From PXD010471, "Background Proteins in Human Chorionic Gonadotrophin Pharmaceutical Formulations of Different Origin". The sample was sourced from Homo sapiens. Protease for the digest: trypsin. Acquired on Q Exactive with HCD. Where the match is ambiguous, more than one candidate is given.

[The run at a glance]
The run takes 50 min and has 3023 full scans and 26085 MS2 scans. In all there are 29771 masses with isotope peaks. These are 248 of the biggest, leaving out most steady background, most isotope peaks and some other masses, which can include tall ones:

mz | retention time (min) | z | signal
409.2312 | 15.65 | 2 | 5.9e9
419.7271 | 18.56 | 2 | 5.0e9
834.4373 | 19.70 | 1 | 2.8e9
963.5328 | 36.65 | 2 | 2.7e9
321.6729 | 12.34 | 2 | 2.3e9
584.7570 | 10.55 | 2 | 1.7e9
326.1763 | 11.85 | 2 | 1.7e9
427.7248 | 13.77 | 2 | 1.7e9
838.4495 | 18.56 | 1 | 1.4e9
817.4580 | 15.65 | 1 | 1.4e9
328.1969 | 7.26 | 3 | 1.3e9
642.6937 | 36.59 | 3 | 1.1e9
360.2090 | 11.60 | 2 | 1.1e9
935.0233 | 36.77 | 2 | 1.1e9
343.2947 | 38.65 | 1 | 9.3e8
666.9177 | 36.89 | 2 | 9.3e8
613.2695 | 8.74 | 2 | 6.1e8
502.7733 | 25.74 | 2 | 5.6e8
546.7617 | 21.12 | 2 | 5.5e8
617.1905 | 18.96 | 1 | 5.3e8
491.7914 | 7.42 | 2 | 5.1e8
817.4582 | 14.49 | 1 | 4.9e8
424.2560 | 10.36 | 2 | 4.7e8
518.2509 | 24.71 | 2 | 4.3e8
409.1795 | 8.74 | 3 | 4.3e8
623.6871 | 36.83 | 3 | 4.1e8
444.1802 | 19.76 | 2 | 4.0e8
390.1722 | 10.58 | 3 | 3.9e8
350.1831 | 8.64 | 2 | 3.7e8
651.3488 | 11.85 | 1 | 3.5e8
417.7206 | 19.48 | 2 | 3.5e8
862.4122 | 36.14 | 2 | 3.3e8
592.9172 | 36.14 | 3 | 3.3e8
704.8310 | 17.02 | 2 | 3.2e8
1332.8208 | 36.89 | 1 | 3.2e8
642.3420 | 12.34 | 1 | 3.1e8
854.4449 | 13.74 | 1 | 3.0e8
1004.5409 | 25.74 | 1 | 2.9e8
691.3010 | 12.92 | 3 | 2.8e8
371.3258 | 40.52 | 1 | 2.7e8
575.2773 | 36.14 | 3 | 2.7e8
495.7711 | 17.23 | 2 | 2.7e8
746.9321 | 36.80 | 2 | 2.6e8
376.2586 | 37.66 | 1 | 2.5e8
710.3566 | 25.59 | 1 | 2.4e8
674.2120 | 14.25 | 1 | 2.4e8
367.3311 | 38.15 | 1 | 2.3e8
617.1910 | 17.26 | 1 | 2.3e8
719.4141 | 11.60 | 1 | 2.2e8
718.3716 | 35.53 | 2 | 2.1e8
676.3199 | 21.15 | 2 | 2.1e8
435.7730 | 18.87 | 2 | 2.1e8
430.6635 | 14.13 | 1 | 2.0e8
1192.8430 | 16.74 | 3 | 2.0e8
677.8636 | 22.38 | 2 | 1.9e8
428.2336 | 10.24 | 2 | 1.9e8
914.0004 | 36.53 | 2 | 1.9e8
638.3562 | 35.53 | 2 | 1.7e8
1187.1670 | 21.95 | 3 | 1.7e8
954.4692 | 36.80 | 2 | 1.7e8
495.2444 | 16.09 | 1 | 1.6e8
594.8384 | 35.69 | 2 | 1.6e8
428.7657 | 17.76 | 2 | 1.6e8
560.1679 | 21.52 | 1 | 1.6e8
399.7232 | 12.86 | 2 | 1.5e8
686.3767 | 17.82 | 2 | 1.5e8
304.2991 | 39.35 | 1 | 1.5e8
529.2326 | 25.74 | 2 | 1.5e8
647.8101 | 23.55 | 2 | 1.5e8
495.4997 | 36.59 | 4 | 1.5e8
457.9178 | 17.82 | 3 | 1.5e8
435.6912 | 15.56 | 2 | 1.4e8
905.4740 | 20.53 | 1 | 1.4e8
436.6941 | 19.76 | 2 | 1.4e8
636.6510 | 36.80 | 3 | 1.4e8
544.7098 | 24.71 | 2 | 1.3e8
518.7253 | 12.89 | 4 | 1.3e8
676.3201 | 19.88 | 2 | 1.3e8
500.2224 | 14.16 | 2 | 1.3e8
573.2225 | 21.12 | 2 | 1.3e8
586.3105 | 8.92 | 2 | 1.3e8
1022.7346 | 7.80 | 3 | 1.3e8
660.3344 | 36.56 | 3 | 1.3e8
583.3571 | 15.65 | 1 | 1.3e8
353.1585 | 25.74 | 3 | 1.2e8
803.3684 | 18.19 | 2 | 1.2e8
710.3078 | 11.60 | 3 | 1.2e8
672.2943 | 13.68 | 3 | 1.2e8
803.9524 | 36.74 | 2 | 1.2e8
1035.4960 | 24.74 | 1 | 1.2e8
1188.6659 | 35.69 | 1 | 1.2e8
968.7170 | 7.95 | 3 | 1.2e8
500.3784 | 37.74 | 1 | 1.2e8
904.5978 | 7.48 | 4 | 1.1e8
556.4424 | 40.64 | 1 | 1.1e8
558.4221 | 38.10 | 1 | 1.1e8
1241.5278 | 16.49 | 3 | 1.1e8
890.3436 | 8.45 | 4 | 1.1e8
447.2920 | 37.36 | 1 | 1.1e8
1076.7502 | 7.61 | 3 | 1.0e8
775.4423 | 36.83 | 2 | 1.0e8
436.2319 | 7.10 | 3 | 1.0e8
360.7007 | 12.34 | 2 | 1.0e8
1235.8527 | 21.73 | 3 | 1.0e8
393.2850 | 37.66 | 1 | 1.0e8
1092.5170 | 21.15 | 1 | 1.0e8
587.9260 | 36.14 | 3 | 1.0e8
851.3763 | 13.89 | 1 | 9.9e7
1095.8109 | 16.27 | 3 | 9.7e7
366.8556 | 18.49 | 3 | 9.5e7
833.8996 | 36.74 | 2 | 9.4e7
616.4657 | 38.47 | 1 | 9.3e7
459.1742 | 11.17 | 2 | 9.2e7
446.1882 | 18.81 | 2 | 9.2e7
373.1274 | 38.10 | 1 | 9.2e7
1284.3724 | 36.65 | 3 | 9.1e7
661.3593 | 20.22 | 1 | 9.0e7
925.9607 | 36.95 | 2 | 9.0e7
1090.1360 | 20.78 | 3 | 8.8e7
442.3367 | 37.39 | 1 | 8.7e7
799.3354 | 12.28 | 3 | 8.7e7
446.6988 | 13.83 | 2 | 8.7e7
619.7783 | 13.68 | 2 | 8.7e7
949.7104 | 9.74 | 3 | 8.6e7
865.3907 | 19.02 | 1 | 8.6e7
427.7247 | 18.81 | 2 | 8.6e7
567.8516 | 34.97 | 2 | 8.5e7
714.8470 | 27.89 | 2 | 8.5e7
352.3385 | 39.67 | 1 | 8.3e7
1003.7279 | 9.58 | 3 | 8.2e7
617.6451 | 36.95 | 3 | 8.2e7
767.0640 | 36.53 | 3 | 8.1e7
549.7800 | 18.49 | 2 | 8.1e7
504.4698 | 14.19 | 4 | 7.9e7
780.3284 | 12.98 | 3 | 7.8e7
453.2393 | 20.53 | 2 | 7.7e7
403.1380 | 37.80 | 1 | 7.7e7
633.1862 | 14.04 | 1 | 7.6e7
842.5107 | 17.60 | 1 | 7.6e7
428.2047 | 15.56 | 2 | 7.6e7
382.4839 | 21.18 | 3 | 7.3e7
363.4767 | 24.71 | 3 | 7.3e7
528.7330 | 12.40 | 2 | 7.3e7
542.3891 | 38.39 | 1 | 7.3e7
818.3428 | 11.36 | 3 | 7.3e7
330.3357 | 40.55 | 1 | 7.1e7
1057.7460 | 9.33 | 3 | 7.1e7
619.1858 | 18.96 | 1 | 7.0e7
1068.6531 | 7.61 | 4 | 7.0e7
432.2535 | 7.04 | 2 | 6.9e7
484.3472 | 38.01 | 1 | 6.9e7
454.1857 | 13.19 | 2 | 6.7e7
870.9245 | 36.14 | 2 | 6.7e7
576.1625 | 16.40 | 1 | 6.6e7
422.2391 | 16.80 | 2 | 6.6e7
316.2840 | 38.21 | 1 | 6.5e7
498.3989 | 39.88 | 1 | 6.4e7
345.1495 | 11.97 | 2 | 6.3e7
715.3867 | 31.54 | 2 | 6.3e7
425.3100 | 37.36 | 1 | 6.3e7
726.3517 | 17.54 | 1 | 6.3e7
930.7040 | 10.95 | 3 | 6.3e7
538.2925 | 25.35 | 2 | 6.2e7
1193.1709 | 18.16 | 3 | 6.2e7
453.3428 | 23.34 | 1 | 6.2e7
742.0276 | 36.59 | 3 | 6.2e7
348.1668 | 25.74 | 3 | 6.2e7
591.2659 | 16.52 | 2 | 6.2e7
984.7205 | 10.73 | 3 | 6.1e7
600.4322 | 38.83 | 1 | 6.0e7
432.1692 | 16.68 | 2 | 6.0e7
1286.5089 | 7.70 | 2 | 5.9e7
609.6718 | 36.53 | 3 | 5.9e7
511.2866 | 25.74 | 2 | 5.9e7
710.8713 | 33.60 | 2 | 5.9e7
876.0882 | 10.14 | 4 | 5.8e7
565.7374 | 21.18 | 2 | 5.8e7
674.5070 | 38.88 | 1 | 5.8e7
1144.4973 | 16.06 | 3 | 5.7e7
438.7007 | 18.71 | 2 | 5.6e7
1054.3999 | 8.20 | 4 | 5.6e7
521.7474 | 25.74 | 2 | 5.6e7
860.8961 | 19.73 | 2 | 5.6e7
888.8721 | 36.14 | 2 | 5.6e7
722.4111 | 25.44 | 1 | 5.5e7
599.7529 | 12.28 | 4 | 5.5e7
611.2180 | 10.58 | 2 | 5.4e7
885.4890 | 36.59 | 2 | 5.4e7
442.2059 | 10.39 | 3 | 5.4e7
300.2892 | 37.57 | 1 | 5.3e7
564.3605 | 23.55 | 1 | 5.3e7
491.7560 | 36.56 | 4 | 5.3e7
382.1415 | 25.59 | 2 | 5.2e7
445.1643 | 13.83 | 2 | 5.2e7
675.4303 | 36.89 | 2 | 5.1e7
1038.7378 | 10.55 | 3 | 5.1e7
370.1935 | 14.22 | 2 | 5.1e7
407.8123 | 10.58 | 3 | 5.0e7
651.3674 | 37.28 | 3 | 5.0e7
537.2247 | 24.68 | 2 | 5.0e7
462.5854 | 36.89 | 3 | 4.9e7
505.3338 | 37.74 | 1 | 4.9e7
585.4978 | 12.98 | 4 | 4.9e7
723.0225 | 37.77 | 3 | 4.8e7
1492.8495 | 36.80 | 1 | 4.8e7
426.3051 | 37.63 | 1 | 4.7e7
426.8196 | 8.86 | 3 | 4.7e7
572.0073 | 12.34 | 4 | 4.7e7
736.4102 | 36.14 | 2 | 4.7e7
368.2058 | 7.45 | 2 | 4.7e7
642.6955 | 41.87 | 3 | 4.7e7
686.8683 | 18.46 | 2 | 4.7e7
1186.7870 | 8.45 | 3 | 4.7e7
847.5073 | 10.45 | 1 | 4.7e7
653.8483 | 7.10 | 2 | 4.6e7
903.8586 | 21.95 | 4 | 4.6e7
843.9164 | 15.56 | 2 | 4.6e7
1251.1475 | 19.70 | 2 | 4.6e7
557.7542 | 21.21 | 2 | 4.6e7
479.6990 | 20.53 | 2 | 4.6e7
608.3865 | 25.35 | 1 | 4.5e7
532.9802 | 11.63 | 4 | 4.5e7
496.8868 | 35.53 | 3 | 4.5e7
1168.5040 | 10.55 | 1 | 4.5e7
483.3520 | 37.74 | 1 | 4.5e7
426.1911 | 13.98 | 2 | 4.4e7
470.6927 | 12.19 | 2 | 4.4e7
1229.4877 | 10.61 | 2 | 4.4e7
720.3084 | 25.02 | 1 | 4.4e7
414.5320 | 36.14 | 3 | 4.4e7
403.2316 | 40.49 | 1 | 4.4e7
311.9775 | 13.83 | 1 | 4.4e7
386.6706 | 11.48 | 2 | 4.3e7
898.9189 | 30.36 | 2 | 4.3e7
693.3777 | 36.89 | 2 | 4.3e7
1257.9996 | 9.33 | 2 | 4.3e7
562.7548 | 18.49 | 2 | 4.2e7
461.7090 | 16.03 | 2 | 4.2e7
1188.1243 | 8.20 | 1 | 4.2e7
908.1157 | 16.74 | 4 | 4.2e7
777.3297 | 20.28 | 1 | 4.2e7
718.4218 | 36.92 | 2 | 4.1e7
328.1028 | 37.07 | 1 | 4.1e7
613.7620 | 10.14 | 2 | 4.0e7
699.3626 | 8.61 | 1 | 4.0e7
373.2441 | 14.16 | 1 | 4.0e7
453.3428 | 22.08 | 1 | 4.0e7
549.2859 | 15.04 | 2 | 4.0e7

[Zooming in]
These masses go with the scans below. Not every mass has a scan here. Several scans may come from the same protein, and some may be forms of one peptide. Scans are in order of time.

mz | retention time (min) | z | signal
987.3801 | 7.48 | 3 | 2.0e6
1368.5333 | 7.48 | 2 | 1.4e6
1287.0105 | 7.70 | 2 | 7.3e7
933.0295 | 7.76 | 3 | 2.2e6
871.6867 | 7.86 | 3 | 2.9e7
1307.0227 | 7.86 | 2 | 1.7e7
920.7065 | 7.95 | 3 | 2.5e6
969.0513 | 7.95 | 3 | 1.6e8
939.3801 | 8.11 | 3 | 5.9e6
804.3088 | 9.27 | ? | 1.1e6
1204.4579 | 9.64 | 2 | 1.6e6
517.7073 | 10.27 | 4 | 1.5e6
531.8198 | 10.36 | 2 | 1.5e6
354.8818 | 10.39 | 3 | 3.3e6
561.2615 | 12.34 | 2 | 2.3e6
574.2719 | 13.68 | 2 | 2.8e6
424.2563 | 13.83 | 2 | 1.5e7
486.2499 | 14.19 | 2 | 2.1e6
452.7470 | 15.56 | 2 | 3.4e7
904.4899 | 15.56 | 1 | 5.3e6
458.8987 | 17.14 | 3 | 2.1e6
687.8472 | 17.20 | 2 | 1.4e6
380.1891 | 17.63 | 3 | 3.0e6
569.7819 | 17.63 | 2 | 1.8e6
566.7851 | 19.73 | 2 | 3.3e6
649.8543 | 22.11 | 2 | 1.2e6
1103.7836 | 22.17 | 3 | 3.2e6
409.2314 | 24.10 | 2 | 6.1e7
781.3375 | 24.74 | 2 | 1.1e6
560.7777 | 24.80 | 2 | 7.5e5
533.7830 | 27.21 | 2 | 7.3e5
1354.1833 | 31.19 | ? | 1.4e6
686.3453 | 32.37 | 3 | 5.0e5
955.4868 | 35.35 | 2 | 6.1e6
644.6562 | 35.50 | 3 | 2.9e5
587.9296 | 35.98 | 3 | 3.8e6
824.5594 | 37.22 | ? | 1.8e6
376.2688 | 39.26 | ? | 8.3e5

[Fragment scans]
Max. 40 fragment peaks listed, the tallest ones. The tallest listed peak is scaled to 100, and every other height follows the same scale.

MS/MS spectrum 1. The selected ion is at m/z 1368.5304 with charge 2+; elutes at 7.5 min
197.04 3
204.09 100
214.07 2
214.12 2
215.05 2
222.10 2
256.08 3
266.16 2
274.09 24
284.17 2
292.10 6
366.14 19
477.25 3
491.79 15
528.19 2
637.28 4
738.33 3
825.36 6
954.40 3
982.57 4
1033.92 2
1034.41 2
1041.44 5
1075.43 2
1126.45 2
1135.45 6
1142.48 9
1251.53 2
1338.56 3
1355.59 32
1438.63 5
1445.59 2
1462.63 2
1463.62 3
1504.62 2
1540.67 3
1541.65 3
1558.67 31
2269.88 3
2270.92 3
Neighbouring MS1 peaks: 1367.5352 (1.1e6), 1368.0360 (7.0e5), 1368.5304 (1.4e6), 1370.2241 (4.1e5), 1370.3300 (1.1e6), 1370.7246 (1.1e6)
Proposed peptides:
  NVTSESTC(cam)C(cam)VAK, glycosylated (about 1378 Da of glycan, composition uncertain), taking the precursor as the M+2 isotope peak (good)
From: Glycoprotein hormones alpha chain (CGA, P01215)
Annotation:
| m/z | ion |
|---|---|
| 204.09 | ox HexNAc |
| 1355.59 | Y0+ |
| 1558.67 | Y1+ |
| 366.14 | ox HexHexNAc |
| 1142.48 | y10+ |
| 825.36 | y7+ |
| 1041.44 | y9+ |
| 637.28 | y5+ |
| 477.25 | y4+ |
| 738.33 | y6+ |
| 954.40 | y8+ |
| 528.19 | ox Hex2HexNAc |
| 214.12 | b2+ |

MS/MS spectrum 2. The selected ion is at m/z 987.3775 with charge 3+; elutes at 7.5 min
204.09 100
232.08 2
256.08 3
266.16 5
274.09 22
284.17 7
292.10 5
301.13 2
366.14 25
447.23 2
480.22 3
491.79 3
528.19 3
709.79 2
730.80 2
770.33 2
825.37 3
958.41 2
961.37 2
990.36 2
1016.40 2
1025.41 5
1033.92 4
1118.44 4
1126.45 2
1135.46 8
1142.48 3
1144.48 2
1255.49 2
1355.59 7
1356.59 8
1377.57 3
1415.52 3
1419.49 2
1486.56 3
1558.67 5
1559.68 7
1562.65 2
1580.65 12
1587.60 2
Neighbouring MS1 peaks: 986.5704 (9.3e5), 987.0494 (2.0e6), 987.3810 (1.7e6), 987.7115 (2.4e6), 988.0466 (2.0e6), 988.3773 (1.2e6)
Proposed peptides:
  VENHTAC(cam)HC(cam)STC(cam)YYHK with an N-glycan of about 892 Da, composition not settled, taking the precursor as the M+1 isotope peak (good)
From: Glycoprotein hormones alpha chain (CGA, P01215)
Annotation:
| m/z | ion |
|---|---|
| 204.09 | ox HexNAc |
| 366.14 | ox HexHexNAc |
| 1135.46 | Y1++ |
| 284.17 | y2+ |
| 266.16 | y2-H2O+ |
| 1033.92 | Y0++ |
| 1118.44 | y8+ |
| 1486.56 | y11+ |
| 528.19 | ox Hex2HexNAc |
| 480.22 | b4+ |
| 1415.52 | y10+ |
| 301.13 | internal-YH |
| 447.23 | y3+ |
| 1587.60 | y12+ |
| 1255.49 | y9+ |
| 958.41 | y7+ |
| 770.33 | y5+ |

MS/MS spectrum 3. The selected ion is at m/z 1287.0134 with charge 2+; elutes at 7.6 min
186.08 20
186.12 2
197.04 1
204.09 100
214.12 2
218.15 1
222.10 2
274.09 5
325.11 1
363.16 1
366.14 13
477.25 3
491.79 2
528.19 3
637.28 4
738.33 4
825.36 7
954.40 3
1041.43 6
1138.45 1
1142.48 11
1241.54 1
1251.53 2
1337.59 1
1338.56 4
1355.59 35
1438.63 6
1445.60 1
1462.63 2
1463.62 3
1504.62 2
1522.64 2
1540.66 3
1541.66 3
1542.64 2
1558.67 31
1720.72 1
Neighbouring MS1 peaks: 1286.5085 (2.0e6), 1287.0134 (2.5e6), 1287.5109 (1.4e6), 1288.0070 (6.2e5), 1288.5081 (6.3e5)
Proposed peptides:
  N(HexNAc2Hex5)VTSESTC(cam)C(cam)VAK as its M+1 isotope (good)
From: Glycoprotein hormones alpha chain (CGA, P01215)
Annotation:
| m/z | ion |
|---|---|
| 204.09 | ox HexNAc |
| 1355.59 | Y0+ |
| 1558.67 | Y1+ |
| 186.08 | ox HexNAc-H2O |
| 366.14 | ox HexHexNAc |
| 1142.48 | y10+ |
| 825.36 | y7+ |
| 1041.43 | y9+ |
| 637.28 | y5+ |
| 738.33 | y6+ |
| 477.25 | y4+ |
| 528.19 | ox Hex2HexNAc |
| 954.40 | y8+ |
| 186.12 | a2+ |
| 214.12 | b2+ |
| 218.15 | y2+ |
| 1241.54 | y11+ |
| 1138.45 | b10+ |

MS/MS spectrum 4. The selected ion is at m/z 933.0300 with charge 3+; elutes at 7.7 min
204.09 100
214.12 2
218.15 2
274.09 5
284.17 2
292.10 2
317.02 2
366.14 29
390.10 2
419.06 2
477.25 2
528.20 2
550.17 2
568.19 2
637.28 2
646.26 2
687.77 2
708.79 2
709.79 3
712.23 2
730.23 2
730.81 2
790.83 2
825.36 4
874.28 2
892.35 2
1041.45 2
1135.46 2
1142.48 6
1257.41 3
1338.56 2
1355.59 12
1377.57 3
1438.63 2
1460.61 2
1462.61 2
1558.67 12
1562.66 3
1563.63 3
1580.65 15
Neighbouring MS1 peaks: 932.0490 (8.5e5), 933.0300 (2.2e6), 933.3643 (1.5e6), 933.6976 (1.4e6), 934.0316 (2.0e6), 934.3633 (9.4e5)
Proposed peptides: no reliable match

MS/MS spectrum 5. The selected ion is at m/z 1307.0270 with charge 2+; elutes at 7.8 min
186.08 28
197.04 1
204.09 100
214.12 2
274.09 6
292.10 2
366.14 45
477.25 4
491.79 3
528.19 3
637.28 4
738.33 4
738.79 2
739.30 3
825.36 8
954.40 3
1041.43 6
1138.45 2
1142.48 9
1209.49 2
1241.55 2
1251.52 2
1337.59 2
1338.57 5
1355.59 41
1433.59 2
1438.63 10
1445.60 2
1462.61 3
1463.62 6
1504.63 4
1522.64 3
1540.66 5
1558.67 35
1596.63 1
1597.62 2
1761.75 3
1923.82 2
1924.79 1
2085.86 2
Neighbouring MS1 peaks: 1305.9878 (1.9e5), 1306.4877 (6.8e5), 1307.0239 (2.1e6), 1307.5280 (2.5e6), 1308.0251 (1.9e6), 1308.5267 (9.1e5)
Proposed peptides:
  NVTSESTC(cam)C(cam)VAK, glycosylated (about 1257 Da of glycan, composition uncertain) (good)
From: Glycoprotein hormones alpha chain (CGA, P01215)
Annotation:
| m/z | ion |
|---|---|
| 204.09 | ox HexNAc |
| 366.14 | ox HexHexNAc |
| 1355.59 | Y0+ |
| 1558.67 | Y1+ |
| 186.08 | ox HexNAc-H2O |
| 1142.48 | y10+ |
| 825.36 | y7+ |
| 1041.43 | y9+ |
| 637.28 | y5+ |
| 738.33 | y6+ |
| 477.25 | y4+ |
| 1761.75 | Y2+ |
| 954.40 | y8+ |
| 528.19 | ox Hex2HexNAc |
| 214.12 | b2+ |
| 1138.45 | b10+ |
| 1923.82 | Y3+ |
| 2085.86 | Y4+ |
| 1209.49 | b11+ |
| 1241.55 | y11+ |

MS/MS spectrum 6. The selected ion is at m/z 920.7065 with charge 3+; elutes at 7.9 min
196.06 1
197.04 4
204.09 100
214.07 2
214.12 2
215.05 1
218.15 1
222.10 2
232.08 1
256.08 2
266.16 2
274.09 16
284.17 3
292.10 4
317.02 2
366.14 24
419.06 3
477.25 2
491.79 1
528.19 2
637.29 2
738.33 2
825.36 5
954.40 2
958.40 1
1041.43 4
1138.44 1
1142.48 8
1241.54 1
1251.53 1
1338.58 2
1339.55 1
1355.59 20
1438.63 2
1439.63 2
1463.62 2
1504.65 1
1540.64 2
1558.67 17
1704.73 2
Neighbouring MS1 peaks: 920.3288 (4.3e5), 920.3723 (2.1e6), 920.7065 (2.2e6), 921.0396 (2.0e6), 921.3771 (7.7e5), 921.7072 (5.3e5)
Proposed peptides:
  NVTSESTC(cam)C(cam)VAK carrying about 1404 Da of N-glycan of unsettled composition, taking the precursor as the M+1 isotope peak (good)
From: Glycoprotein hormones alpha chain (CGA, P01215)
Annotation:
| m/z | ion |
|---|---|
| 204.09 | ox HexNAc |
| 366.14 | ox HexHexNAc |
| 1355.59 | Y0+ |
| 1558.67 | Y1+ |
| 1142.48 | y10+ |
| 825.36 | y7+ |
| 1041.43 | y9+ |
| 738.33 | y6+ |
| 528.19 | ox Hex2HexNAc |
| 477.25 | y4+ |
| 954.40 | y8+ |
| 214.12 | b2+ |
| 1704.73 | Y1+Fuc+ |
| 218.15 | y2+ |
| 1241.54 | y11+ |
| 1138.44 | b10+ |

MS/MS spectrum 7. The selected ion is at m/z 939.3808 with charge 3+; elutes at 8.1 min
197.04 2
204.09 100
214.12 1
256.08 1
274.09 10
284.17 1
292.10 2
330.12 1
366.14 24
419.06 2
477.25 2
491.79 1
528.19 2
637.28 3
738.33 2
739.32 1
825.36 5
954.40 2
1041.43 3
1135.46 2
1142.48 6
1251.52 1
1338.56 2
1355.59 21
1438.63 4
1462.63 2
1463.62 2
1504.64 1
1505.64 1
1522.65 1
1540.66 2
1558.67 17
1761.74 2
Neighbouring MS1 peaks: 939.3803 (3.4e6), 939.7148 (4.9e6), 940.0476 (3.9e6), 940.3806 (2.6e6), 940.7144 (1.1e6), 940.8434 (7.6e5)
Proposed peptides:
  NVTSESTC(cam)C(cam)VAK plus an N-glycan near 1461 Da; its composition is open (good)
From: Glycoprotein hormones alpha chain (CGA, P01215)
Annotation:
| m/z | ion |
|---|---|
| 204.09 | ox HexNAc |
| 366.14 | ox HexHexNAc |
| 1355.59 | Y0+ |
| 1558.67 | Y1+ |
| 1142.48 | y10+ |
| 825.36 | y7+ |
| 1041.43 | y9+ |
| 637.28 | y5+ |
| 738.33 | y6+ |
| 1761.74 | Y2+ |
| 477.25 | y4+ |
| 954.40 | y8+ |
| 528.19 | ox Hex2HexNAc |
| 214.12 | b2+ |

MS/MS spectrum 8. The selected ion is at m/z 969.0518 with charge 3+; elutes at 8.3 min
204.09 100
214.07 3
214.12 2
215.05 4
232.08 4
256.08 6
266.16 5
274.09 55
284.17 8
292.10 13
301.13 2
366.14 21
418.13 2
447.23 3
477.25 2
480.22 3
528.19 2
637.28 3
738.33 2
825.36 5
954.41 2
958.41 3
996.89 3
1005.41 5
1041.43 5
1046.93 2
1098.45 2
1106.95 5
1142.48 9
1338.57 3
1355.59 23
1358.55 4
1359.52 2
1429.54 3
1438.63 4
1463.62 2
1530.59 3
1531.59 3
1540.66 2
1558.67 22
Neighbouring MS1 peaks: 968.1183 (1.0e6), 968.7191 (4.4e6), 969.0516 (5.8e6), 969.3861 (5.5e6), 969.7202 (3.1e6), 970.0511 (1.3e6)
Proposed peptides:
  N(HexNAc3Hex4NeuAc1)VTSESTC(cam)C(cam)VAK as its M+1 isotope (good)
From: Glycoprotein hormones alpha chain (CGA, P01215)
Annotation:
| m/z | ion |
|---|---|
| 204.09 | ox HexNAc |
| 274.09 | ox NeuAc-H2O |
| 1355.59 | Y0+ |
| 1558.67 | Y1+ |
| 366.14 | ox HexHexNAc |
| 292.10 | ox NeuAc |
| 1142.48 | y10+ |
| 825.36 | y7+ |
| 1041.43 | y9+ |
| 637.28 | y5+ |
| 738.33 | y6+ |
| 477.25 | y4+ |
| 954.41 | y8+ |
| 214.12 | b2+ |
| 528.19 | ox Hex2HexNAc |

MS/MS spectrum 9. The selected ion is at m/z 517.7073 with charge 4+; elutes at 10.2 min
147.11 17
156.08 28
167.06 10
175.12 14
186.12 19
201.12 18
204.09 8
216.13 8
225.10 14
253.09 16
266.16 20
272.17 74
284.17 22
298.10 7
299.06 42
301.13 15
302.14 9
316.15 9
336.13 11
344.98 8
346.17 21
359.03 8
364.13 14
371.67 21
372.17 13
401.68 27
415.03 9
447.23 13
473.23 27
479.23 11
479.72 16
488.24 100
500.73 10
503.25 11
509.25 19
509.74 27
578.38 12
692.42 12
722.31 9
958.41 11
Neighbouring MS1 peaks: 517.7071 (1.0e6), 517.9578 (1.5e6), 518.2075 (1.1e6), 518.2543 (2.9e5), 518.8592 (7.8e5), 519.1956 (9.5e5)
Proposed peptides:
  VEN(deam)HTAC(cam)HC(cam)STC(cam)YYHK (fair)
  VENHTAC(cam)HC(cam)STC(cam)YYHK as its M+1 isotope (speculative)
From: Glycoprotein hormones alpha chain (CGA, P01215), if the peptide is right
Annotation, taking the likeliest candidate:
| m/z | ion |
|---|---|
| 284.17 | y2+ |
| 266.16 | y2-H2O+ |
| 201.12 | a2+ |
| 147.11 | y1+ |
| 447.23 | y3+ |
| 958.41 | y7+ |
| 316.15 | a3+ |

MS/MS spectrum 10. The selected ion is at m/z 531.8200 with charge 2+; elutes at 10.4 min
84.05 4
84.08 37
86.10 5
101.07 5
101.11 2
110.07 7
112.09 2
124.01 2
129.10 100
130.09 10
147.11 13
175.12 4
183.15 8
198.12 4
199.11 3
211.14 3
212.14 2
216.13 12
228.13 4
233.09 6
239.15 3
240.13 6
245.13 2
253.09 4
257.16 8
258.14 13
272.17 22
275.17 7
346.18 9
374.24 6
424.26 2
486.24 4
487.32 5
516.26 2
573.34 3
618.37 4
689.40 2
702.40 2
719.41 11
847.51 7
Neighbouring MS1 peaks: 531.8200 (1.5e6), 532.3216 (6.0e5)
Proposed peptides:
  SKKTMLVQK (firm)
From: Glycoprotein hormones alpha chain (CGA, P01215)
Annotation:
| m/z | ion |
|---|---|
| 129.10 | y1-H2O+ |
| 84.08 | imm K-NH3 |
| 258.14 | y2-NH3+ |
| 147.11 | y1+ |
| 216.13 | b2+ |
| 719.41 | y6+ |
| 130.09 | y1-NH3+ |
| 346.18 | internal-TML |
| 257.16 | y2-H2O+ |
| 275.17 | y2+ |
| 847.51 | y7+ |
| 374.24 | y3+ |
| 101.07 | imm Q |
| 86.10 | imm L/I |
| 487.32 | y4+ |
| 618.37 | y5+ |
| 84.05 | imm Q-NH3 |
| 198.12 | b2-H2O+ |
| 199.11 | b2-NH3+ |
| 689.40 | b6+ |
| 424.26 | y7++ |
| 101.11 | imm K |

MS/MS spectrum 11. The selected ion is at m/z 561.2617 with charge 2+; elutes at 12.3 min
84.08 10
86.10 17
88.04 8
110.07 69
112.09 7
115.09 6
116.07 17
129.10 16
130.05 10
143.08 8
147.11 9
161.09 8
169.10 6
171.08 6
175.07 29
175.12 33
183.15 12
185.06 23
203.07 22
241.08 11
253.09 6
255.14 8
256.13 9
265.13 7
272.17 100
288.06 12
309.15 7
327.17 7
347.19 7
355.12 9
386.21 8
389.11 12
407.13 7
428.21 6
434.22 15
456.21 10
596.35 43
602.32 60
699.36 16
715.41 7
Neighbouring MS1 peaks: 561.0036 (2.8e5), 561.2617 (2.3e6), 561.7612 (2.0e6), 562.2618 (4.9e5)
Proposed peptides:
  DSCTLPASAEK (firm)
From: Complement component C7 (C7, P10643)
Annotation:
| m/z | ion |
|---|---|
| 602.32 | y6+ |
| 175.07 | a2+ |
| 185.06 | b2-H2O+ |
| 203.07 | b2+ |
| 86.10 | imm L/I |
| 129.10 | y1-H2O+ |
| 434.22 | y4+ |
| 389.11 | b4-H2O+ |
| 288.06 | b3-H2O+ |
| 456.21 | internal-PASAE |
| 84.08 | imm K-NH3 |
| 147.11 | y1+ |
| 256.13 | internal-PAS |
| 88.04 | a1+ |
| 407.13 | b4+ |
| 327.17 | internal-PASA |
| 715.41 | y7+ |
| 347.19 | y3+ |

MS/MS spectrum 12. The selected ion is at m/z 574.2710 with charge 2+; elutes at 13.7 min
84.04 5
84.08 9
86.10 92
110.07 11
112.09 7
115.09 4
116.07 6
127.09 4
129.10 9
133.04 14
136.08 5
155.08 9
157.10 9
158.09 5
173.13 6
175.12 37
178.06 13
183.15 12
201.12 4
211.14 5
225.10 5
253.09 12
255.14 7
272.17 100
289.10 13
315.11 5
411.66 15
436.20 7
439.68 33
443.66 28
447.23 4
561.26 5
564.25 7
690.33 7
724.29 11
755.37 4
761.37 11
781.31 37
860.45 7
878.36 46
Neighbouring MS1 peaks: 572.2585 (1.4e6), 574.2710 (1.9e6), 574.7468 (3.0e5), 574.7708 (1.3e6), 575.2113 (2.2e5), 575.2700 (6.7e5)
Proposed peptides:
  VGIPGC(cam)QTC(cam)R (firm)
From: Bone marrow proteoglycan (PRG2, P13727)
Annotation:
| m/z | ion |
|---|---|
| 86.10 | imm L/I |
| 878.36 | y7+ |
| 175.12 | y1+ |
| 781.31 | y6+ |
| 439.68 | y7++ |
| 133.04 | imm C(cam) |
| 289.10 | internal-C(cam)Q |
| 183.15 | internal-IP-CO |
| 724.29 | y5+ |
| 155.08 | internal-PG |
| 129.10 | a2+ |
| 157.10 | b2+ |
| 564.25 | y4+ |
| 112.09 | imm R-NH3 |
| 436.20 | y3+ |
| 158.09 | y1-NH3+ |
| 84.04 | imm Q-NH3 |
| 315.11 | internal-PGC(cam) |
| 211.14 | internal-IP |
| 127.09 | internal-PG-CO |

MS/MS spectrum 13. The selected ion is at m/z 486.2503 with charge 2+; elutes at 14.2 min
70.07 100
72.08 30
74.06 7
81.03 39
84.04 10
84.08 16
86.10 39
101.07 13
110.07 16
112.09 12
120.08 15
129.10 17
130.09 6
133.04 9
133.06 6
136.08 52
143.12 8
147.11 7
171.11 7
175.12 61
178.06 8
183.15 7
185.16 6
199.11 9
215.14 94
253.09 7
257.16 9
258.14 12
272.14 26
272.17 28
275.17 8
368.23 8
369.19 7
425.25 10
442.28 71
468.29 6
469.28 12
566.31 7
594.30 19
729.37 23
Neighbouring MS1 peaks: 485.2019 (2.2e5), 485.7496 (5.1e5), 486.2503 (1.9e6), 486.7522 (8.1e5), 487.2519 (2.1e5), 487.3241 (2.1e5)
Proposed peptides:
  RDPPQYPV (good)
From: Non-secretory ribonuclease (RNASE2, P10153)
Annotation:
| m/z | ion |
|---|---|
| 70.07 | imm P |
| 215.14 | y2+ |
| 136.08 | imm Y |
| 72.08 | imm V |
| 272.14 | b2+ |
| 594.30 | b5+ |
| 101.07 | imm Q |
| 112.09 | imm R-NH3 |
| 84.04 | imm Q-NH3 |
| 566.31 | a5+ |
| 369.19 | b3+ |

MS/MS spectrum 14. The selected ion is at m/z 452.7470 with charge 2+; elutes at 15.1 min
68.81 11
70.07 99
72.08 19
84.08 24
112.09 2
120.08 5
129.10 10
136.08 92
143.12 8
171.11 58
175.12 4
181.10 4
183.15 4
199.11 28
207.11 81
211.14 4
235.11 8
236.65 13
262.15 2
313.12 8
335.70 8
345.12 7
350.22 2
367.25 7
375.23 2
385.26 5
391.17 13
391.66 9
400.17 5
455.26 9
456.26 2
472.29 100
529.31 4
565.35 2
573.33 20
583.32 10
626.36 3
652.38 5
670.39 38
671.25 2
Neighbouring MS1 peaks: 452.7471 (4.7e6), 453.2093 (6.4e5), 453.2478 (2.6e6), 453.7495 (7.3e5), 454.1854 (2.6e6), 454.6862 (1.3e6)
Proposed peptides:
  AYPTPLRS (firm)
From: Glycoprotein hormones alpha chain (CGA, P01215)
Annotation:
| m/z | ion |
|---|---|
| 472.29 | y4+ |
| 70.07 | imm P |
| 136.08 | imm Y |
| 207.11 | a2+ |
| 171.11 | internal-PT-CO |
| 670.39 | y6+ |
| 199.11 | internal-PT |
| 573.33 | y5+ |
| 236.65 | y4++ |
| 455.26 | y4-NH3+ |
| 235.11 | b2+ |
| 335.70 | y6++ |
| 367.25 | internal-PLR |
| 652.38 | y6-H2O+ |
| 183.15 | internal-PL-CO |
| 211.14 | internal-PL |
| 181.10 | internal-PT-H2O |
| 262.15 | y2+ |
| 565.35 | internal-PTPLR |
| 375.23 | y3+ |
| 112.09 | imm R-NH3 |

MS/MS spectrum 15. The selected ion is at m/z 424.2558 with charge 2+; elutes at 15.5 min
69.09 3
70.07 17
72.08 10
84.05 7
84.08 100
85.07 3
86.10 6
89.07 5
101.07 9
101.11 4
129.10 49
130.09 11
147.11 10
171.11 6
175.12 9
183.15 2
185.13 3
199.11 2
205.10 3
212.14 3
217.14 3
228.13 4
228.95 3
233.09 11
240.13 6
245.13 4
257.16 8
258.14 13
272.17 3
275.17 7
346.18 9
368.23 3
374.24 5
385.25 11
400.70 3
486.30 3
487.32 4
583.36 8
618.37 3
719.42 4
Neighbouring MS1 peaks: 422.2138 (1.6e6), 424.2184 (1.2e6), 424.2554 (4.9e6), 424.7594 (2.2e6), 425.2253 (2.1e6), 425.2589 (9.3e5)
Relative to scan 10, the neutral mass is about 215.13 Da lighter. Shared peaks include scan 10's y1+, y2+, y3+, y4+, y5+ and y6+.
Proposed peptides:
  KTMLVQK (firm)
From: Glycoprotein hormones alpha chain (CGA, P01215)
Annotation:
| m/z | ion |
|---|---|
| 84.08 | imm K-NH3 |
| 129.10 | y1-H2O+ |
| 258.14 | y2-NH3+ |
| 130.09 | y1-NH3+ |
| 147.11 | y1+ |
| 72.08 | imm V |
| 346.18 | internal-TML |
| 101.07 | imm Q |
| 257.16 | y2-H2O+ |
| 275.17 | y2+ |
| 84.05 | imm Q-NH3 |
| 86.10 | imm L/I |
| 374.24 | y3+ |
| 487.32 | y4+ |
| 101.11 | a1+ |
| 719.42 | y6+ |
| 618.37 | y5+ |
| 212.14 | b2-H2O+ |

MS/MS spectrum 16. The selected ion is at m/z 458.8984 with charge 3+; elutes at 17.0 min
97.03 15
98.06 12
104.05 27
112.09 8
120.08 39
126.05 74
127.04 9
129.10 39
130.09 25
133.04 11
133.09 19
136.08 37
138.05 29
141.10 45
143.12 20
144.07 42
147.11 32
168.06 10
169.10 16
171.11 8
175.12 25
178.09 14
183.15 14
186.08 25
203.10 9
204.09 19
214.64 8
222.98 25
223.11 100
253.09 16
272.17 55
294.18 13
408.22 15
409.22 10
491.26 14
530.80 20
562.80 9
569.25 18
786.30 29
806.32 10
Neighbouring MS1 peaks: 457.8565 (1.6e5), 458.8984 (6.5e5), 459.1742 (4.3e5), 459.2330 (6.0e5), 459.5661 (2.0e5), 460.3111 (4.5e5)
Proposed peptides:
  SYNRVTVM(ox)GGFK (good)
From: Glycoprotein hormones alpha chain (CGA, P01215)
Annotation:
| m/z | ion |
|---|---|
| 223.11 | a2+ |
| 129.10 | y1-H2O+ |
| 120.08 | imm F |
| 136.08 | imm Y |
| 147.11 | y1+ |
| 104.05 | imm M |
| 130.09 | y1-NH3+ |
| 530.80 | y10-CH4SO++ |
| 408.22 | y4+ |
| 491.26 | y5-CH4SO+ |
| 294.18 | y2+ |
| 562.80 | y10++ |
| 112.09 | imm R-NH3 |

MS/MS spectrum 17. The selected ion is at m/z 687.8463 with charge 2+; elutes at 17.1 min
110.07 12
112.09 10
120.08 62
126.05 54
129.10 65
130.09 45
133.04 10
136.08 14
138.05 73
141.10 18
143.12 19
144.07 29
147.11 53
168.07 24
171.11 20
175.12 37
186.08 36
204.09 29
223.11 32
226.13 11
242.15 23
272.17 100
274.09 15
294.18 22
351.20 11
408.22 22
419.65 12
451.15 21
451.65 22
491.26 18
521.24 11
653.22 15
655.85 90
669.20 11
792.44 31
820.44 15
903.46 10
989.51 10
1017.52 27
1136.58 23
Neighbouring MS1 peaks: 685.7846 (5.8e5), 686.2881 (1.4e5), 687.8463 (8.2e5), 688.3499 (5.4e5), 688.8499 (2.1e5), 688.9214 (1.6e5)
Same neutral mass as scan 16, at another charge and at about the same time. Shared peaks include that scan's y1+, y2+ and y4+.
Proposed peptides:
  SYNRVTVM(ox)GGFK (firm)
From: Glycoprotein hormones alpha chain (CGA, P01215)
Annotation:
| m/z | ion |
|---|---|
| 655.85 | prec-CH4SO++ |
| 129.10 | y1-H2O+ |
| 120.08 | imm F |
| 147.11 | y1+ |
| 130.09 | y1-NH3+ |
| 223.11 | a2+ |
| 792.44 | a7+ |
| 408.22 | y4+ |
| 294.18 | y2+ |
| 491.26 | y5-CH4SO+ |
| 820.44 | b7+ |
| 136.08 | imm Y |
| 521.24 | b4+ |
| 351.20 | y3+ |
| 112.09 | imm R-NH3 |
| 903.46 | b8-CH4SO+ |

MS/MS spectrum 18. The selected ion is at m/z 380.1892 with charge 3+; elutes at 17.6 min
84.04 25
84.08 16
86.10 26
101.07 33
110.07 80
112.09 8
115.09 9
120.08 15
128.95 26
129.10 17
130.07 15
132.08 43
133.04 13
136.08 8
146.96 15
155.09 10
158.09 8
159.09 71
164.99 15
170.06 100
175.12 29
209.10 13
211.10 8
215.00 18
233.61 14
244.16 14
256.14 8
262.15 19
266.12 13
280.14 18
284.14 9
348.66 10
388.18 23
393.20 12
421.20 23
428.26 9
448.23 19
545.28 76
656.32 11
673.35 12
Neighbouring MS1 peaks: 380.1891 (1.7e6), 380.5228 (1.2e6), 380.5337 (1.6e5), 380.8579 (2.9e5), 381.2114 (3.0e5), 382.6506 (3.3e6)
Proposed peptides:
  WAAHQPWSR (firm)
From: Bone marrow proteoglycan (PRG2, P13727)
Annotation:
| m/z | ion |
|---|---|
| 110.07 | imm H |
| 545.28 | y4+ |
| 159.09 | imm W |
| 101.07 | imm Q |
| 175.12 | y1+ |
| 84.04 | imm Q-NH3 |
| 262.15 | y2+ |
| 448.23 | y3+ |
| 280.14 | internal-AAH |
| 233.61 | b4++ |
| 673.35 | y5+ |
| 112.09 | imm R-NH3 |
| 158.09 | y1-NH3+ |

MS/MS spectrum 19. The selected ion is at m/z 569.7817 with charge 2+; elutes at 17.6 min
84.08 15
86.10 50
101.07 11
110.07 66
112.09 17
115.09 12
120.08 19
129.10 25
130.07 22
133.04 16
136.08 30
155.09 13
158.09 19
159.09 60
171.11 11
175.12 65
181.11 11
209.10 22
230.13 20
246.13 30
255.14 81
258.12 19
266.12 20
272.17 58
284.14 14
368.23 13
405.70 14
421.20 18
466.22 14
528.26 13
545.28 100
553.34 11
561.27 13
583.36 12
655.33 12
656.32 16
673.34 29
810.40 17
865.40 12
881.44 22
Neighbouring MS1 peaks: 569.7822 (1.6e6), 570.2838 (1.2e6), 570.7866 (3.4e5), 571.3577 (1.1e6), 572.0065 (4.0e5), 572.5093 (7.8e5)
The same neutral mass as scan 18, in a different charge state and at about the same time. The peaks in common include scan 18's y1+, y4+ and y5+.
Proposed peptides:
  WAAHQPWSR (firm)
From: Bone marrow proteoglycan (PRG2, P13727)
Annotation:
| m/z | ion |
|---|---|
| 545.28 | y4+ |
| 110.07 | imm H |
| 175.12 | y1+ |
| 159.09 | imm W |
| 673.34 | y5+ |
| 881.44 | y7+ |
| 209.10 | internal-AH |
| 230.13 | a2+ |
| 266.12 | internal-HQ |
| 258.12 | b2+ |
| 158.09 | y1-NH3+ |
| 112.09 | imm R-NH3 |
| 810.40 | y6+ |
| 656.32 | y5-NH3+ |
| 284.14 | internal-PW |
| 405.70 | y6++ |
| 466.22 | b4+ |
| 528.26 | y4-NH3+ |
| 561.27 | prec-NH3++ |
| 655.33 | y5-H2O+ |
| 181.11 | internal-AH-CO |
| 101.07 | imm Q |

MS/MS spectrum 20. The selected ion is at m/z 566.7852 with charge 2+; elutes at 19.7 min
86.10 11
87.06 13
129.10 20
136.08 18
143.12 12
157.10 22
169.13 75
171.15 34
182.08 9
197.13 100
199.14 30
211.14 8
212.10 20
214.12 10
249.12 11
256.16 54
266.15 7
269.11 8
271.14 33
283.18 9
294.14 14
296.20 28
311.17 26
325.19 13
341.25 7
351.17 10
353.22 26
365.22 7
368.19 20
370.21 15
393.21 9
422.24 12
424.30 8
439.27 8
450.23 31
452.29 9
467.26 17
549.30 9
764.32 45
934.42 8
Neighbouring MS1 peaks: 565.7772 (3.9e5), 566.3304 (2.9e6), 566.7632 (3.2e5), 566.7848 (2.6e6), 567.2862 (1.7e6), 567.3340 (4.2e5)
Proposed peptides:
  VVGIPGCQTCR (tentative)
From: Bone marrow proteoglycan (PRG2, P13727), if the peptide is right
Annotation:
| m/z | ion |
|---|---|
| 256.16 | b3+ |
| 764.32 | y7+ |
| 171.15 | a2+ |
| 199.14 | b2+ |
| 325.19 | internal-GIPG |
| 86.10 | imm L/I |
| 934.42 | y9+ |

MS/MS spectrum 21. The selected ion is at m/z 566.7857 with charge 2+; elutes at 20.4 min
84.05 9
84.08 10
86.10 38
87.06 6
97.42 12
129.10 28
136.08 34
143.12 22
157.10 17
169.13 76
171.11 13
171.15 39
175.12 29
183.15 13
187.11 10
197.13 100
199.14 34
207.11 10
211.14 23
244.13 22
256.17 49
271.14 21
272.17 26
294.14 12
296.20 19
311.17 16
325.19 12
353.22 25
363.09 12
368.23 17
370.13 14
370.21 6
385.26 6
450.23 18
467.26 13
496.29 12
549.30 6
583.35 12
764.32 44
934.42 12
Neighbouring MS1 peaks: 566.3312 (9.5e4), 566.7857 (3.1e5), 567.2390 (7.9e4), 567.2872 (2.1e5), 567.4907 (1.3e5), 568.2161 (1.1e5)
Proposed peptides:
  VVGIPGCQTCR (tentative)
From: Bone marrow proteoglycan (PRG2, P13727), if the peptide is right
Annotation:
| m/z | ion |
|---|---|
| 256.17 | b3+ |
| 764.32 | y7+ |
| 171.15 | a2+ |
| 86.10 | imm L/I |
| 199.14 | b2+ |
| 175.12 | y1+ |
| 325.19 | internal-GIPG |
| 934.42 | y9+ |
| 84.05 | imm Q-NH3 |

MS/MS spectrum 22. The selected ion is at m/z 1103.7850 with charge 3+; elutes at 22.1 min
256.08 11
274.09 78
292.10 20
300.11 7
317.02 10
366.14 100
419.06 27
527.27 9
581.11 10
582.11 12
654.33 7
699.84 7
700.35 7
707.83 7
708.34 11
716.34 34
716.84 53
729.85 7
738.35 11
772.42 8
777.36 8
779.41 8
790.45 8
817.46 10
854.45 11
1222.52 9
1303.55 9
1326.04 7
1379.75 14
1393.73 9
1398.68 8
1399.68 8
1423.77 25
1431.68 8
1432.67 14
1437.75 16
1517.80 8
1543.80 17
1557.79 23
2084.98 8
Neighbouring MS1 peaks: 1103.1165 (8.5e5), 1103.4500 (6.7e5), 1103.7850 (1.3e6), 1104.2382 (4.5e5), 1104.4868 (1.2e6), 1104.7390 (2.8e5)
Proposed peptides: unidentified

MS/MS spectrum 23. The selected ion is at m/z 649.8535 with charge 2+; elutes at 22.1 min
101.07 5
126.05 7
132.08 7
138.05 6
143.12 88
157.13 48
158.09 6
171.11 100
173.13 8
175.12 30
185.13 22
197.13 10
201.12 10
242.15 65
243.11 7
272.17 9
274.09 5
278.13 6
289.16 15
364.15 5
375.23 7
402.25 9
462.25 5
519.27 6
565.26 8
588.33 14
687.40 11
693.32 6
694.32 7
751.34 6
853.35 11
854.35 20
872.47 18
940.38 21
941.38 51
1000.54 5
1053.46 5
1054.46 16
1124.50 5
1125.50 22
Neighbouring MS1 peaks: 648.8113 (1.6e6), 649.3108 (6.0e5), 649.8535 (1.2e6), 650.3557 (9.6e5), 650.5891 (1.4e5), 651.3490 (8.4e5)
Proposed peptides:
  ALNQGQVWIGGR (firm)
From: Bone marrow proteoglycan (PRG2, P13727)
Annotation:
| m/z | ion |
|---|---|
| 157.13 | a2+ |
| 175.12 | y1+ |
| 185.13 | b2+ |
| 872.47 | y8+ |
| 289.16 | y3+ |
| 588.33 | y5+ |
| 687.40 | y6+ |
| 402.25 | y4+ |
| 158.09 | y1-NH3+ |
| 101.07 | imm Q |
| 1000.54 | y9+ |

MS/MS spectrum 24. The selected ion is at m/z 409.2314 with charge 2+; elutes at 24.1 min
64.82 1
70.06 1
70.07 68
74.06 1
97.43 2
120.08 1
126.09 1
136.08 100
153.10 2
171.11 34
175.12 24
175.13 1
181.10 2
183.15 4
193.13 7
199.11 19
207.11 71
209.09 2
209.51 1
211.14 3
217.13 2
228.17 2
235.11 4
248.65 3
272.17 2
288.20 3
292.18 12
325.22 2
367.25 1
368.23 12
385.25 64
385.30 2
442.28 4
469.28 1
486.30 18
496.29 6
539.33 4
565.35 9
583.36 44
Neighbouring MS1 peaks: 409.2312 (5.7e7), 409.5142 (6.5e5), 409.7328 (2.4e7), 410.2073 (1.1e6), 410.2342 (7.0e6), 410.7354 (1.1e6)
Against scan 14, the neutral mass is about 87.03 Da lighter. The peaks in common include scan 14's b2+. Shifted by that mass: that scan's y2+ to 175.12 (y1+ here), y3+ to 288.20 (y2+ here), y4+ to 385.25 (y3+ here), y5+ to 486.30 (y4+ here), y6+ to 583.36 (y5+ here).
Proposed peptides:
  AYPTPLR (good)
From: Glycoprotein hormones alpha chain (CGA, P01215)
Annotation:
| m/z | ion |
|---|---|
| 136.08 | imm Y |
| 207.11 | a2+ |
| 70.07 | imm P |
| 385.25 | y3+ |
| 583.36 | y5+ |
| 171.11 | internal-PT-CO |
| 175.12 | y1+ |
| 199.11 | internal-PT |
| 486.30 | y4+ |
| 368.23 | y3-NH3+ |
| 292.18 | y5++ |
| 565.35 | y5-H2O+ |
| 183.15 | internal-PL-CO |
| 235.11 | b2+ |
| 211.14 | internal-PL |
| 288.20 | y2+ |
| 181.10 | internal-PT-H2O |
| 469.28 | y4-NH3+ |
| 74.06 | imm T |
| 367.25 | y3-H2O+ |

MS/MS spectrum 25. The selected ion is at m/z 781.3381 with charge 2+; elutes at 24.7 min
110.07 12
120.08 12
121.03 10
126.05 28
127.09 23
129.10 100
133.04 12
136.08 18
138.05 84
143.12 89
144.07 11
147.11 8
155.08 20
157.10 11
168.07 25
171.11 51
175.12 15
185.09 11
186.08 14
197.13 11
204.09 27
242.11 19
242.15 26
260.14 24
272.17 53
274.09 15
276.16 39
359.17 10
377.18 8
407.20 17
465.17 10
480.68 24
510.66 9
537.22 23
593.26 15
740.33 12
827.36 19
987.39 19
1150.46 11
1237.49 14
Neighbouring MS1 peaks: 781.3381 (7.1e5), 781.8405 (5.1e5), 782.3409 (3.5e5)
Proposed peptides:
  GLGPSYC(cam)SFGEMKE (firm)
From: Follitropin subunit beta (FSHB, P01225)
Annotation:
| m/z | ion |
|---|---|
| 143.12 | a2+ |
| 171.11 | b2+ |
| 276.16 | y2+ |
| 987.39 | y8+ |
| 242.11 | internal-GPS |
| 827.36 | y7+ |
| 136.08 | imm Y |
| 407.20 | y3+ |
| 593.26 | y5+ |
| 1237.49 | y10+ |
| 120.08 | imm F |
| 133.04 | imm C(cam) |
| 740.33 | y6+ |
| 1150.46 | y9+ |

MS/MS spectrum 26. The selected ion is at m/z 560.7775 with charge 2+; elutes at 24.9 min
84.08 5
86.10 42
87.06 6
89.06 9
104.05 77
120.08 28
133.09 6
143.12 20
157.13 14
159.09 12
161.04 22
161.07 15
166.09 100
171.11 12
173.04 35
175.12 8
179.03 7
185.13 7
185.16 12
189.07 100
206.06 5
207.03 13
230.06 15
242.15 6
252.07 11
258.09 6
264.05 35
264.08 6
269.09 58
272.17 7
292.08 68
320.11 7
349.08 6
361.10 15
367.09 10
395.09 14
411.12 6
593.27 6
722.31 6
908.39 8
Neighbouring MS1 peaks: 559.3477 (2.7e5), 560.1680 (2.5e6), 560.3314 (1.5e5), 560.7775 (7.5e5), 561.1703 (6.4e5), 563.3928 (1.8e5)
Proposed peptides:
  LVWEEAMSR (fair)
From: Extracellular matrix protein 1 (ECM1, Q16610), if the peptide is right
Annotation:
| m/z | ion |
|---|---|
| 104.05 | imm M |
| 86.10 | imm L/I |
| 185.16 | a2+ |
| 159.09 | imm W |
| 175.12 | y1+ |
| 908.39 | y7+ |
| 593.27 | y5+ |
| 722.31 | y6+ |

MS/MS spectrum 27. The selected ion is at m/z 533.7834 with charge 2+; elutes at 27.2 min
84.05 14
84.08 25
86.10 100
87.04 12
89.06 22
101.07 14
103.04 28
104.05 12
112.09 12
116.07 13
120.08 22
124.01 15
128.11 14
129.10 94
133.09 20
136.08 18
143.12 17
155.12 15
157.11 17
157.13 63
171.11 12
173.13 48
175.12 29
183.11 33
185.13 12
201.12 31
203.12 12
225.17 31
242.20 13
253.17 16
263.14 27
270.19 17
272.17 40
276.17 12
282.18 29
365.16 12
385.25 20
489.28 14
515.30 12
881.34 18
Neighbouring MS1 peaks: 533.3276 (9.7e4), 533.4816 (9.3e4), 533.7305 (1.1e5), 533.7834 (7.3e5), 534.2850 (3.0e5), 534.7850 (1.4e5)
Proposed peptides: none found

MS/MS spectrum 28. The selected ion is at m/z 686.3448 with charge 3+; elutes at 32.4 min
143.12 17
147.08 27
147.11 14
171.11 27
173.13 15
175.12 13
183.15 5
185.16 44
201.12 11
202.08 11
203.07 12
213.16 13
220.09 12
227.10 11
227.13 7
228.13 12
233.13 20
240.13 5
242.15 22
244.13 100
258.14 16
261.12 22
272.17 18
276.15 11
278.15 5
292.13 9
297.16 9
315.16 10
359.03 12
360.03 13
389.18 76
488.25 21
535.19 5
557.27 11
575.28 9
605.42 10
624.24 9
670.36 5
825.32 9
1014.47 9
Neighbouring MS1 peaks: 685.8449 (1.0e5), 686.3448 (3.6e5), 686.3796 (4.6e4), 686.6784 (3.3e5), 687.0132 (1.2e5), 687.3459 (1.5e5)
Proposed peptides: unknown

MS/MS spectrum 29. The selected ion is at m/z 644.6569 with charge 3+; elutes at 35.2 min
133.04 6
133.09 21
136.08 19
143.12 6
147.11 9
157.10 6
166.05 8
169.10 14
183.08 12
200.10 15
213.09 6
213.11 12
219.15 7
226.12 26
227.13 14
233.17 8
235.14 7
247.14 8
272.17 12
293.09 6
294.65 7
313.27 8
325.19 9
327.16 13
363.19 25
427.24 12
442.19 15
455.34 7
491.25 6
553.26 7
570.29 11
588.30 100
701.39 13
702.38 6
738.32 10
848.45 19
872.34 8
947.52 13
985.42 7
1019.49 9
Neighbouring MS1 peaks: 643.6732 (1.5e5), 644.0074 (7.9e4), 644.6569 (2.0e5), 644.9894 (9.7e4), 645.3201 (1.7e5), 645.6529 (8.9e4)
Proposed peptides:
  AQGFTEDTIVFLPQTDK with a sodium ion in place of a proton (+21.982 Da); the site is not settled (good)
From: Prostaglandin-H2 D-isomerase (PTGDS, P41222)
Annotation:
| m/z | ion |
|---|---|
| 588.30 | y5+ |
| 226.12 | internal-PQ |
| 363.19 | y3+ |
| 848.45 | y7+ |
| 442.19 | internal-PQTD |
| 200.10 | b2+ |
| 701.39 | y6+ |
| 947.52 | y8+ |
| 327.16 | internal-PQT |
| 183.08 | b2-NH3+ |
| 570.29 | y5-H2O+ |
| 147.11 | y1+ |
| 247.14 | internal-VF |
| 872.34 | b8+ |
| 219.15 | internal-VF-CO |
| 294.65 | y5++ |
| 985.42 | b9+ |
| 491.25 | y4+ |

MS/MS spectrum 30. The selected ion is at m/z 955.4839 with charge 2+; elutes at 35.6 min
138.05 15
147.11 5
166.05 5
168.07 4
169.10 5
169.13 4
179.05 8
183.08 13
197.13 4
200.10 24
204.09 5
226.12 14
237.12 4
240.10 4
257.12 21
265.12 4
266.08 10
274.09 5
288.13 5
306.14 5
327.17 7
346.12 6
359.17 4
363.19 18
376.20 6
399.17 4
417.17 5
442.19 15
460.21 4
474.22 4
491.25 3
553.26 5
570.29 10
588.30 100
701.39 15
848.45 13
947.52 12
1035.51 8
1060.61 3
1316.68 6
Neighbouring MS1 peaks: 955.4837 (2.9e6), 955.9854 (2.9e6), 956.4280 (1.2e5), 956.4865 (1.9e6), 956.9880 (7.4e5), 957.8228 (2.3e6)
Compared with scan 29, this peptide measures about 22.00 Da lighter. Recurring here: that scan's b2+, y1+, y3+, y4+, y5+, y6+, y7+ and y8+.
Proposed peptides:
  AQGFTEDTIVFLPQTDK (firm)
From: Prostaglandin-H2 D-isomerase (PTGDS, P41222)
Annotation:
| m/z | ion |
|---|---|
| 588.30 | y5+ |
| 200.10 | b2+ |
| 257.12 | b3+ |
| 363.19 | y3+ |
| 701.39 | y6+ |
| 442.19 | internal-PQTD |
| 226.12 | internal-PQ |
| 848.45 | y7+ |
| 183.08 | b2-NH3+ |
| 947.52 | y8+ |
| 570.29 | y5-H2O+ |
| 327.17 | internal-PQT |
| 346.12 | internal-TED |
| 147.11 | y1+ |
| 288.13 | internal-GFT-H2O |
| 306.14 | internal-GFT |
| 474.22 | y4-NH3+ |
| 240.10 | b3-NH3+ |
| 1060.61 | y9+ |
| 491.25 | y4+ |

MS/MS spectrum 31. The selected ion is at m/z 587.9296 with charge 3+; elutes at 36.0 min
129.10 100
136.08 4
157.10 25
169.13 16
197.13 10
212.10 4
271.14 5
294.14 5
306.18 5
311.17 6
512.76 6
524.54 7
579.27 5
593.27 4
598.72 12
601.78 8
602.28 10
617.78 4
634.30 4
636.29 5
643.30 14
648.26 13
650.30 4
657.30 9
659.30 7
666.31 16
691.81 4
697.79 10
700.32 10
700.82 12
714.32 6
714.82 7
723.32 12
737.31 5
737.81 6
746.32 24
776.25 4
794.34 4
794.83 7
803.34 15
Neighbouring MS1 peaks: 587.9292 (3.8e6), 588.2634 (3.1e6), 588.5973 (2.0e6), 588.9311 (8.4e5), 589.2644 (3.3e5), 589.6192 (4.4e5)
Proposed peptides:
  NSC(cam)NNFIYGGC(cam)RGNK as its M+1 isotope (tentative)
From: Kunitz-type protease inhibitor 2 (SPINT2, O43291), if the peptide is right
Annotation:
| m/z | ion |
|---|---|
| 129.10 | y1-H2O+ |
| 643.30 | y11++ |
| 700.82 | y12++ iso1 |
| 700.32 | y12++ |
| 512.76 | y9++ |
| 691.81 | y12-NH3++ |
| 136.08 | imm Y |
| 634.30 | y5+ |

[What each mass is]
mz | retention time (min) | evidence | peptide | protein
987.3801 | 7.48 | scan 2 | VENHTAC(cam)HC(cam)STC(cam)YYHK with an N-glycan of about 892 Da, composition not settled, taking the precursor as the M+1 isotope peak | CGA
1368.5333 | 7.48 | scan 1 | NVTSESTC(cam)C(cam)VAK, glycosylated (about 1378 Da of glycan, composition uncertain), taking the precursor as the M+2 isotope peak | CGA
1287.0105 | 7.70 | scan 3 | N(HexNAc2Hex5)VTSESTC(cam)C(cam)VAK as its M+1 isotope | CGA
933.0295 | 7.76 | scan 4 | unlabelled | -
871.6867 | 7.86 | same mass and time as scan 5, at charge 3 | NVTSESTC(cam)C(cam)VAK plus an N-glycan near 1257 Da; its composition is open | CGA
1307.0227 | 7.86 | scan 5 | NVTSESTC(cam)C(cam)VAK carrying about 1257 Da of N-glycan of unsettled composition | CGA
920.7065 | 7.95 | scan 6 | NVTSESTC(cam)C(cam)VAK plus an N-glycan near 1404 Da; its composition is open, taking the precursor as the M+1 isotope peak | CGA
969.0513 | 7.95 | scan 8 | N(HexNAc3Hex4NeuAc1)VTSESTC(cam)C(cam)VAK as its M+1 isotope | CGA
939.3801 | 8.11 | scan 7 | NVTSESTC(cam)C(cam)VAK plus an N-glycan near 1461 Da; its composition is open | CGA
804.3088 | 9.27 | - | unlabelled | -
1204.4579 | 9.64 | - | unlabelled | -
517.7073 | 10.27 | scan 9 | VEN(deam)HTAC(cam)HC(cam)STC(cam)YYHK (uncertain) | CGA, if the peptide is right
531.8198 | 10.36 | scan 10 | SKKTMLVQK | CGA
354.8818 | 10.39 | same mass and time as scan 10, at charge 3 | SKKTMLVQK | CGA
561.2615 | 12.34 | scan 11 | DSCTLPASAEK | C7
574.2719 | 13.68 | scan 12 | VGIPGC(cam)QTC(cam)R | PRG2
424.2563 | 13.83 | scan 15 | KTMLVQK | CGA
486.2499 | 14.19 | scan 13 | RDPPQYPV | RNASE2
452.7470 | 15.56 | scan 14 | AYPTPLRS | CGA
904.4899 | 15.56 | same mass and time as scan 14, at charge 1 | AYPTPLRS | CGA
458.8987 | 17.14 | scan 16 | SYNRVTVM(ox)GGFK | CGA
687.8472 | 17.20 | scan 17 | SYNRVTVM(ox)GGFK | CGA
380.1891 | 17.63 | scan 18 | WAAHQPWSR | PRG2
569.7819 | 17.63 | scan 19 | WAAHQPWSR | PRG2
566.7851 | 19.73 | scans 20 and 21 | VVGIPGCQTCR (uncertain) | PRG2, if the peptide is right
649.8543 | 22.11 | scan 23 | ALNQGQVWIGGR | PRG2
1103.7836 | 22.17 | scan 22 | unlabelled | -
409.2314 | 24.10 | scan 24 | AYPTPLR | CGA
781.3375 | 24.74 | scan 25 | GLGPSYC(cam)SFGEMKE | FSHB
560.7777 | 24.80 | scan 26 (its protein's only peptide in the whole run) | LVWEEAMSR (uncertain) | ECM1, if the peptide is right (rests on one peptide)
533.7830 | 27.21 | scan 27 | unlabelled | -
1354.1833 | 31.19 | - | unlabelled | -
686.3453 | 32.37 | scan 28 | unlabelled | -
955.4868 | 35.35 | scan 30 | AQGFTEDTIVFLPQTDK | PTGDS
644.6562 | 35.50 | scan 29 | AQGFTEDTIVFLPQTDK with a sodium ion in place of a proton (+21.982 Da); the site is not settled | PTGDS
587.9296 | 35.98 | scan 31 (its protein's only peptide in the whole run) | NSC(cam)NNFIYGGC(cam)RGNK as its M+1 isotope (uncertain) | SPINT2, if the peptide is right (rests on one peptide)
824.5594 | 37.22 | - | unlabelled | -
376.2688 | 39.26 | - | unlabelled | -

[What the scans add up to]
- Scans 1, 2, 3, 5, 6, 7, 8, 10, 14, 15, 16, 17 and 24: 7 peptides of Glycoprotein hormones alpha chain (CGA, P01215). These scans cover residues 60-115 of its 116 residues. Scan 9 may belong here too.
- Scans 12, 18, 19 and 23: 3 peptides of Bone marrow proteoglycan (PRG2, P13727). These scans cover residues 99-108, 151-162 and 185-193 of its 222 residues. Scans 20 and 21 may belong here too.